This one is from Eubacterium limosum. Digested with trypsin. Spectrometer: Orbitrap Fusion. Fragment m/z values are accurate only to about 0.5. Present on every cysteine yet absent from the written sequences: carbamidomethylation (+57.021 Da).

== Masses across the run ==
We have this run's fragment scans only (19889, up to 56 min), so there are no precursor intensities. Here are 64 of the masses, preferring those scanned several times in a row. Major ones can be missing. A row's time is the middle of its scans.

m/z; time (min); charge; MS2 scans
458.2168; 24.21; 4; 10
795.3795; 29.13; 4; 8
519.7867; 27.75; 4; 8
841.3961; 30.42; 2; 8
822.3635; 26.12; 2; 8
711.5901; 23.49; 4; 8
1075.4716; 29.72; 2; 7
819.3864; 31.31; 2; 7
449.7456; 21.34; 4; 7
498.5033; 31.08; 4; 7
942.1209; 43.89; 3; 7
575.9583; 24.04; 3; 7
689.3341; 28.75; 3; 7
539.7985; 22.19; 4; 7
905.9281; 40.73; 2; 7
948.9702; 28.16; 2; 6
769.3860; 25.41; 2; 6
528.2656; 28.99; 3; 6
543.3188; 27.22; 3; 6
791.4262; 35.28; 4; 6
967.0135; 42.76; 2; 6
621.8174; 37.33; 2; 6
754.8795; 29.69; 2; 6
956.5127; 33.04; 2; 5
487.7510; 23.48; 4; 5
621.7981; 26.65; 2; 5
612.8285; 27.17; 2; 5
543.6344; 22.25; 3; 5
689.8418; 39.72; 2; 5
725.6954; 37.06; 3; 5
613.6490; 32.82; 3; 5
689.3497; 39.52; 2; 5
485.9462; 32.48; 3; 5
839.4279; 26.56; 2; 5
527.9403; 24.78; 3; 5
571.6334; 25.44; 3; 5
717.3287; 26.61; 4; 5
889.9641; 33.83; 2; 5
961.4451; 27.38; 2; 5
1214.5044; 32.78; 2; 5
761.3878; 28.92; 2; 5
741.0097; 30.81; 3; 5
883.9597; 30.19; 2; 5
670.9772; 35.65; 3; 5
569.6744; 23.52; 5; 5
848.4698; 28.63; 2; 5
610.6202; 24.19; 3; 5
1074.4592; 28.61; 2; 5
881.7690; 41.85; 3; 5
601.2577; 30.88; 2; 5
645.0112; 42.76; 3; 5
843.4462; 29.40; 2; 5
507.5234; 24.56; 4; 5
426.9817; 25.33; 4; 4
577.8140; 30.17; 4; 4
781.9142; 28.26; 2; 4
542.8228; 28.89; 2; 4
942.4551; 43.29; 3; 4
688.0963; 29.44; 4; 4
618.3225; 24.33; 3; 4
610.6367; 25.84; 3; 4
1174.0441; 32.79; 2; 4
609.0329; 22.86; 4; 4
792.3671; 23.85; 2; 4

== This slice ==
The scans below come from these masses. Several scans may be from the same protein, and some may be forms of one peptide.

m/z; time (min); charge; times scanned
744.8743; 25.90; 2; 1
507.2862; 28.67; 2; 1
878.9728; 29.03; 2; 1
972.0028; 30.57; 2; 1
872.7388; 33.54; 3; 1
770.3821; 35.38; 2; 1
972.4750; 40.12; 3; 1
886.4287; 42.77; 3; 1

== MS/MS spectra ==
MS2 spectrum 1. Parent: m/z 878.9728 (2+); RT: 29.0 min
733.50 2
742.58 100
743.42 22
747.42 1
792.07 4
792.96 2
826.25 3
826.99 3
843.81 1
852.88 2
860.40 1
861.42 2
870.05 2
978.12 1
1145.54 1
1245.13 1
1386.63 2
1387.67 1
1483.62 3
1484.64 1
Peak assignments:
y7: 860.40
y13: 1386.63
y14 +P: 1483.62
y14 2+: 742.58
y15 2+ +V: 792.07
y16-H2O 2+: 826.25
y13 isotope: 1387.67
y14 isotope: 1484.64
ID: SSVPPGSSVVIEETIQK, probability 90%
Source protein: UDP-glucose 6-dehydrogenase (B2M23_05955, A0AAC9W2K0)

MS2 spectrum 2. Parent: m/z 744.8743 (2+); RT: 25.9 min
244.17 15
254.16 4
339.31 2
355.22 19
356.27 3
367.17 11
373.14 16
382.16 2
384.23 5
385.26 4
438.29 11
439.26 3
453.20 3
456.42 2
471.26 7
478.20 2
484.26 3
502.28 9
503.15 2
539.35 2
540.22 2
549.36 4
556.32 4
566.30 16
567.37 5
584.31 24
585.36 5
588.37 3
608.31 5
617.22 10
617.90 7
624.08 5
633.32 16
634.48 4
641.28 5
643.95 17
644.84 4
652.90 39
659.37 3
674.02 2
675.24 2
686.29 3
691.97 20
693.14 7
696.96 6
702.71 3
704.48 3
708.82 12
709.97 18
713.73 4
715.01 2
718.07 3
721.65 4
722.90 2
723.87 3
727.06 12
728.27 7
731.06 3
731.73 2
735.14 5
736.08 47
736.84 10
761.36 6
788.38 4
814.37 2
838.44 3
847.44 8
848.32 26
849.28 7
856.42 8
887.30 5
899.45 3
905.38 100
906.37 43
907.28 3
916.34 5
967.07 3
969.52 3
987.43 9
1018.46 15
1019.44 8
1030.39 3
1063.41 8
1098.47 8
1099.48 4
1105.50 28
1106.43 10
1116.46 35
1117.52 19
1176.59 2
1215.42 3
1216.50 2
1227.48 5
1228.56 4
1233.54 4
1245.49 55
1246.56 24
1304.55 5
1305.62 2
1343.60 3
Peak assignments:
y2 +PK: 244.17
y3 +E: 373.14
y4 +E: 502.28
y5 +M: 633.32
y6 +Q: 761.36
y7 +S: 848.32
y8 +G: 905.38
y9 +I: 1018.46
y10 +S: 1105.50
y11 +Q: 1233.54
y11 2+: 617.22
y12 +A: 1304.55
y12 2+: 652.90
b4: 384.23
b5 +S: 471.26
b6 +I: 584.31
b7 +G: 641.28
b9 +SQ: 856.42
b10 +M: 987.43
b11 +E: 1116.46
b12 +E: 1245.49
y3-H2O: 355.22
y4-H2O: 484.26
y8-H2O: 887.30
y12-H2O 2+: 643.95
b4-NH3: 367.17
b6-H2O: 566.30
b9-H2O: 838.44
b10-H2O: 969.52
b11-H2O: 1098.47
b12-H2O: 1227.48
a6: 556.32
prec-H2O 2+: 736.08
y4 isotope: 503.15
b6 isotope: 585.36
y5 isotope: 634.48
y7 isotope: 849.28
y8 isotope: 906.37
y9 isotope: 1019.44
y10 isotope: 1106.43
b11 isotope: 1117.52
b12 isotope: 1246.56
y12 isotope: 1305.62
ID: AIAQSIGSQMEEPK, probability 99%
Source protein: UDP-glucose 6-dehydrogenase (B2M23_05955, A0AAC9W2K0)

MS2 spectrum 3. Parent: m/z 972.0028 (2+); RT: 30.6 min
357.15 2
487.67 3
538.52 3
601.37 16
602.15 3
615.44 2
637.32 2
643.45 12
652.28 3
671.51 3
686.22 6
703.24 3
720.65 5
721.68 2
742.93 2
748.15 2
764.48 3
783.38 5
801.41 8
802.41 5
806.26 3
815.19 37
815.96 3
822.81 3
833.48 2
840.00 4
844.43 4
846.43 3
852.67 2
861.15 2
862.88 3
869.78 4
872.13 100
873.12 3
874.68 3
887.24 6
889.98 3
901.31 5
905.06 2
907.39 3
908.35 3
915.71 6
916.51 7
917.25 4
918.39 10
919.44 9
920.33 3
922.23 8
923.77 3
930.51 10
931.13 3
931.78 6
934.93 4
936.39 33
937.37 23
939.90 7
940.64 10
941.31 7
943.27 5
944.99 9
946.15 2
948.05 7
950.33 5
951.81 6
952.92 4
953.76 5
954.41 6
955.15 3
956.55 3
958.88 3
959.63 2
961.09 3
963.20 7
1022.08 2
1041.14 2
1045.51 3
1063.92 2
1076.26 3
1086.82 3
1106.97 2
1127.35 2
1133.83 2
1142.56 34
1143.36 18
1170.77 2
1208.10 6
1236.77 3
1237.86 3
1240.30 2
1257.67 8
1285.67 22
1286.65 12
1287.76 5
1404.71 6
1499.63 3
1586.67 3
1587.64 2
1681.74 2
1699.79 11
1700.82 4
Peak assignments:
y7: 671.51
y11: 1045.51
y12 +P: 1142.56
y13 +D: 1257.67
y14 +M[Oxidation]: 1404.71
y17 2+ +PQL: 872.13
b7: 801.41
b16: 1586.67
b17 +L: 1699.79
b7-H2O: 783.38
b7 isotope: 802.41
y12 isotope: 1143.36
b16 isotope: 1587.64
b17 isotope: 1700.82
ID: ISPQLM[Oxidation]DPGPGYGGSILPK, probability 99%
Source protein: UDP-glucose 6-dehydrogenase (B2M23_05955, A0AAC9W2K0)

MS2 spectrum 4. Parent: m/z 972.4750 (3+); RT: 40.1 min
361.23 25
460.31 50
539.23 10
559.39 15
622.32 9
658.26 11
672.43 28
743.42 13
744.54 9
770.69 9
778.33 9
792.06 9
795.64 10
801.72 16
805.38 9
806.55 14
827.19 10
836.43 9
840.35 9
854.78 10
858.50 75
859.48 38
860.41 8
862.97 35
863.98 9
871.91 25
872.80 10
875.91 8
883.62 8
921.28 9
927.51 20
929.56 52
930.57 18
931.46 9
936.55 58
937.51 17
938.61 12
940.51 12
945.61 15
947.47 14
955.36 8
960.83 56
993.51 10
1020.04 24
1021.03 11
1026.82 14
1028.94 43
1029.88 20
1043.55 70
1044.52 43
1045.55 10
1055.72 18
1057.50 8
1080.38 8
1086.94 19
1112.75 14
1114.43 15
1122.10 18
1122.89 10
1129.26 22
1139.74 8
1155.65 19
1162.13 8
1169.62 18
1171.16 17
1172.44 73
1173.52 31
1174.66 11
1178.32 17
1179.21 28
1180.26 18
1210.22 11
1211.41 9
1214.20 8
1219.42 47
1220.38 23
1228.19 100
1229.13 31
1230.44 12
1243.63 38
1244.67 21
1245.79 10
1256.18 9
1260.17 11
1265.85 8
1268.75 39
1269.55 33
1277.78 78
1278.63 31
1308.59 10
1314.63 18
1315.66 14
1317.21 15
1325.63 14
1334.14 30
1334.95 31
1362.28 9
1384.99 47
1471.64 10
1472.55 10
Peak assignments:
y3 +LTK: 361.23
y4 +V: 460.31
y5 +V: 559.39
y6 +L: 672.43
y7 +A: 743.42
y8 +D: 858.50
y9 +A: 929.56
y10 +N: 1043.55
y11 +E: 1172.44
y12 +A: 1243.63
y12 2+: 622.32
y13 +A: 1314.63
y19 2+: 1055.72
y20 2+ +F: 1129.26
b7: 805.38
b9 +CD: 1080.38
b11 +DI: 1308.59
b12 +Y: 1471.64
b14 2+ +EA: 836.43
b15 2+ +A: 871.91
b16 2+ +E: 936.55
b17 2+ +N: 993.51
b18 2+ +A: 1028.94
b19 2+ +D: 1086.94
b20 2+ +A: 1122.10
b22 2+ +LV: 1228.19
b23 2+ +V: 1277.78
b24 2+ +L: 1334.14
b25 2+ +T: 1384.99
b5-H2O: 539.23
b15-H2O 2+: 862.97
b16-H2O 2+: 927.51
b18-H2O 2+: 1020.04
b21-H2O 2+: 1169.62
b23-H2O 2+: 1268.75
b6 or y13 2+: 658.26
y8 isotope: 859.48
y9 isotope: 930.57
y10 isotope: 1044.52
y11 isotope: 1173.52
y12 isotope: 1244.67
y13 isotope: 1315.66
b12 isotope: 1472.55
ID: EKDAITFCDDIYEAAENADALVVLTK picked at isotope +1, probability 99%
Source protein: UDP-glucose 6-dehydrogenase (B2M23_05955, A0AAC9W2K0)

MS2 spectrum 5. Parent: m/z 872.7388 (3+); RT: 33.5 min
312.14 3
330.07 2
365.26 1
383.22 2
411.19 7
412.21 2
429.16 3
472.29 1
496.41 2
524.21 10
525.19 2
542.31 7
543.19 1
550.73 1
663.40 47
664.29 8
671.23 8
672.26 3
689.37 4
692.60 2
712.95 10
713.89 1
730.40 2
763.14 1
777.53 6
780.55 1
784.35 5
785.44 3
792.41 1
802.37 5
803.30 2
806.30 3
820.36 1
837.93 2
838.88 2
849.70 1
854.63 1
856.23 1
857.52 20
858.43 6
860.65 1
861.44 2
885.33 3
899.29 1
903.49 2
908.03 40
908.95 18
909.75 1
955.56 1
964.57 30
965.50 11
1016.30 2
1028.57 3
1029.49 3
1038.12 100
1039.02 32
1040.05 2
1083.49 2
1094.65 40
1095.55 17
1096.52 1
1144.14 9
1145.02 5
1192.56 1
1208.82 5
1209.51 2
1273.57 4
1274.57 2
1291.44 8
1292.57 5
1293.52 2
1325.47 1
Peak assignments:
y11 2+: 663.40
y12 2+ +V: 712.95
y13 2+ +E: 777.53
y14 2+ +C: 857.52
y15 2+ +T: 908.03
y16 2+ +I: 964.57
y17 2+ +F: 1038.12
y18 2+ +I: 1094.65
y19 2+ +V: 1144.14
y20 2+ +E: 1208.82
y20 3+: 806.30
b3 +EAE: 330.07
b4 +V: 429.16
b5 +I: 542.31
b6 +F: 689.37
b7 +I: 802.37
b8 +T: 903.49
b11 +CEV: 1291.44
b3-H2O: 312.14
b4-H2O: 411.19
b5-H2O: 524.21
b6-H2O: 671.23
b7-H2O: 784.35
b8-H2O: 885.33
b11-H2O: 1273.57
b4-H2O isotope: 412.21
b5-H2O isotope: 525.19
b5 isotope: 543.19
b6-H2O isotope: 672.26
b7-H2O isotope: 785.44
b7 isotope: 803.30
b11-H2O isotope: 1274.57
b11 isotope: 1292.57
ID: EAEVIFITCEVPEDDEHMPSLR, probability 99%
Source protein: UDP-glucose 6-dehydrogenase (B2M23_05955, A0AAC9W2K0)

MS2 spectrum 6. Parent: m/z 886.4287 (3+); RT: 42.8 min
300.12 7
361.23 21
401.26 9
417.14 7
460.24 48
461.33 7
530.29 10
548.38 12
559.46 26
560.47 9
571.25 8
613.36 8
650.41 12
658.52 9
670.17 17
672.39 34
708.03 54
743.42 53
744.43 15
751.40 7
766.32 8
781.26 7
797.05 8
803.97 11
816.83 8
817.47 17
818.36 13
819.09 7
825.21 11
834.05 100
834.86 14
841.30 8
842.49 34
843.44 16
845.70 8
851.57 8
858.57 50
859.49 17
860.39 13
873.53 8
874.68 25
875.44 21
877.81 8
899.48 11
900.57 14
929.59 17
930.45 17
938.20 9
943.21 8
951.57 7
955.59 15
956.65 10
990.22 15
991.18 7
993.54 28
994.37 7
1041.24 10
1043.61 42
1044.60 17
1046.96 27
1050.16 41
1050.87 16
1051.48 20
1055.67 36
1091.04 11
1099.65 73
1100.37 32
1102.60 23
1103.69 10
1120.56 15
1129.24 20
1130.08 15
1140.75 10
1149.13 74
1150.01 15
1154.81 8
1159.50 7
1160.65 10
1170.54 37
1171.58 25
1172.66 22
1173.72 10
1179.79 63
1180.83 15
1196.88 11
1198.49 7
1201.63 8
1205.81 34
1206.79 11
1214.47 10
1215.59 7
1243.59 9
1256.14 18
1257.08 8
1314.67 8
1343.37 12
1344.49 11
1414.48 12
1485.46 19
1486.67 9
Peak assignments:
y3 +LTK: 361.23
y4 +V: 460.24
y5 +V: 559.46
y6 +L: 672.39
y8 +DA: 858.57
y9 +A: 929.59
y10 +N: 1043.61
y12 +AE: 1243.59
y13 +A: 1314.67
y15 2+ +YE: 803.97
y19 2+: 1055.67
y20 2+ +F: 1129.24
y21 2+ +T: 1179.79
b3 +DAI: 300.12
b4 +T: 401.26
b5 +F: 548.38
b8 +CDD: 938.20
b9 +I: 1051.48
b10 +Y: 1214.47
b11 +E: 1343.37
b12 +A: 1414.48
b12 2+: 708.03
b13 +A: 1485.46
b16 2+ +ENA: 900.57
b18 2+ +DA: 993.54
b19 2+ +L: 1050.16
b20 2+ +V: 1099.65
b21 2+ +V: 1149.13
b22 2+ +L: 1205.81
b23 2+ +T: 1256.14
y12-H2O 2+: 613.36
y16-H2O 2+: 851.57
b5-H2O: 530.29
y7 or b13 2+: 743.42
y4 isotope: 461.33
y5 isotope: 560.47
y8 isotope: 859.49
y10 isotope: 1044.60
b10 isotope: 1215.59
b11 isotope: 1344.49
ID: DAITFCDDIYEAAENADALVVLTK, probability 99%
Source protein: UDP-glucose 6-dehydrogenase (B2M23_05955, A0AAC9W2K0)

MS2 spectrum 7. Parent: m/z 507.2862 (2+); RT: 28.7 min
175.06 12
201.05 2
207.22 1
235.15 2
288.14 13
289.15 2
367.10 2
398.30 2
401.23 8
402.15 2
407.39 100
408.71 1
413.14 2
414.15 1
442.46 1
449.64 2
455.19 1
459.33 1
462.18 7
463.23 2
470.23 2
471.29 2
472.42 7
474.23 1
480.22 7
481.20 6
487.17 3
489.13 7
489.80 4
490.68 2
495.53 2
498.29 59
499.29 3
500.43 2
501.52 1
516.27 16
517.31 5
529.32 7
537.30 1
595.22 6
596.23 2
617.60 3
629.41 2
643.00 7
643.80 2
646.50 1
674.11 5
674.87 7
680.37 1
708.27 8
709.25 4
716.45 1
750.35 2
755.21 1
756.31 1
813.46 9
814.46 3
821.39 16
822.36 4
Peak assignments:
y1 +R: 175.06
y2 +I: 288.14
y3 +I: 401.23
y4 +D: 516.27
y5 +L: 629.41
y7 +PS: 813.46
y7 2+: 407.39
b2 +EA: 201.05
b4-H2O: 367.10
b5-H2O: 480.22
b6-H2O: 595.22
b7-H2O: 708.27
b8-H2O: 821.39
a5: 470.23
prec-H2O 2+: 498.29
y3 isotope: 402.15
y4 isotope: 517.31
b6-H2O isotope: 596.23
b7-H2O isotope: 709.25
y7 isotope: 814.46
b8-H2O isotope: 822.36
ID: EAPSLDIIR, probability 99%
Source protein: UDP-glucose 6-dehydrogenase (B2M23_05955, A0AAC9W2K0)

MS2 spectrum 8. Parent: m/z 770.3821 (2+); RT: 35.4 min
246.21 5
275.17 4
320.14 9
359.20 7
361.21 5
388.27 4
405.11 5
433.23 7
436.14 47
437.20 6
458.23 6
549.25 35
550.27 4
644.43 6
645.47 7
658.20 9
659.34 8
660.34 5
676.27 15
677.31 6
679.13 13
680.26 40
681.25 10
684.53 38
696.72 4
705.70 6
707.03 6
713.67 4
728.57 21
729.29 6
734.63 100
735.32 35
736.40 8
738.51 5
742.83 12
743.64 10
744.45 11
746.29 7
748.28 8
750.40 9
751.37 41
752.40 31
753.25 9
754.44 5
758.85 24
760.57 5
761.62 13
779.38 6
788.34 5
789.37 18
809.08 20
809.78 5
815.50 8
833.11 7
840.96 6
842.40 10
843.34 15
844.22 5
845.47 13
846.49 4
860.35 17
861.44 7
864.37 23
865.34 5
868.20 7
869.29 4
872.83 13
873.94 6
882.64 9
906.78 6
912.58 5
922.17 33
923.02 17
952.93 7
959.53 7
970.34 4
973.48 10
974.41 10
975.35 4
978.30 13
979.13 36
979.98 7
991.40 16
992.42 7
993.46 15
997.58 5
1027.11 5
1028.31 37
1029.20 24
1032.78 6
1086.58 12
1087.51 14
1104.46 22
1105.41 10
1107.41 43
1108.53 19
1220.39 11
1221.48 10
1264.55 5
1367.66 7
Peak assignments:
y3 +CEK: 436.14
y4 +L: 549.25
y5 +M: 680.26
y6 +A: 751.37
y7 +L: 864.37
y8 +E: 993.46
y9 +N: 1107.41
y11 +FI: 1367.66
y11 2+: 684.53
b3 +TAF: 320.14
b4 +I: 433.23
b6 +NE: 676.27
b7 +L: 789.37
b8 +A: 860.35
b9 +M: 991.40
b10 +L: 1104.46
b11 +C: 1264.55
b6-H2O: 658.20
b8-H2O: 842.40
b8-NH3: 843.34
b9-H2O: 973.48
b10-H2O: 1086.58
b10-NH3: 1087.51
a4: 405.11
prec-H2O 2+: 761.62
y3 isotope: 437.20
y4 isotope: 550.27
b6 isotope: 677.31
y5 isotope: 681.25
b8-NH3 isotope: 844.22
b8 isotope: 861.44
y7 isotope: 865.34
b9 isotope: 992.42
b10 isotope: 1105.41
y9 isotope: 1108.53
ID: TAFINELAMLCEK, probability 99%
Source protein: UDP-glucose 6-dehydrogenase (B2M23_05955, A0AAC9W2K0)

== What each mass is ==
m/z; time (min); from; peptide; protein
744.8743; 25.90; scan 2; AIAQSIGSQMEEPK; UDP-glucose 6-dehydrogenase (A0AAC9W2K0)
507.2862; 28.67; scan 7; EAPSLDIIR; UDP-glucose 6-dehydrogenase (A0AAC9W2K0)
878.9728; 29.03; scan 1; SSVPPGSSVVIEETIQK; UDP-glucose 6-dehydrogenase (A0AAC9W2K0)
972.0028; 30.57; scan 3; ISPQLM[Oxidation]DPGPGYGGSILPK; UDP-glucose 6-dehydrogenase (A0AAC9W2K0)
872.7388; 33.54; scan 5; EAEVIFITCEVPEDDEHMPSLR; UDP-glucose 6-dehydrogenase (A0AAC9W2K0)
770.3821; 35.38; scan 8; TAFINELAMLCEK; UDP-glucose 6-dehydrogenase (A0AAC9W2K0)
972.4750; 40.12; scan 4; EKDAITFCDDIYEAAENADALVVLTK picked at isotope +1; UDP-glucose 6-dehydrogenase (A0AAC9W2K0)
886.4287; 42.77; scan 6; DAITFCDDIYEAAENADALVVLTK; UDP-glucose 6-dehydrogenase (A0AAC9W2K0)

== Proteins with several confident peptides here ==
- Scans 1, 2, 3, 4, 5, 6, 7 and 8: 8 peptides of UDP-glucose 6-dehydrogenase (B2M23_05955, A0AAC9W2K0). These scans cover residues 76-97, 101-114, 120-136, 221-233, 251-269, 334-342 and 369-394 of its 440 residues.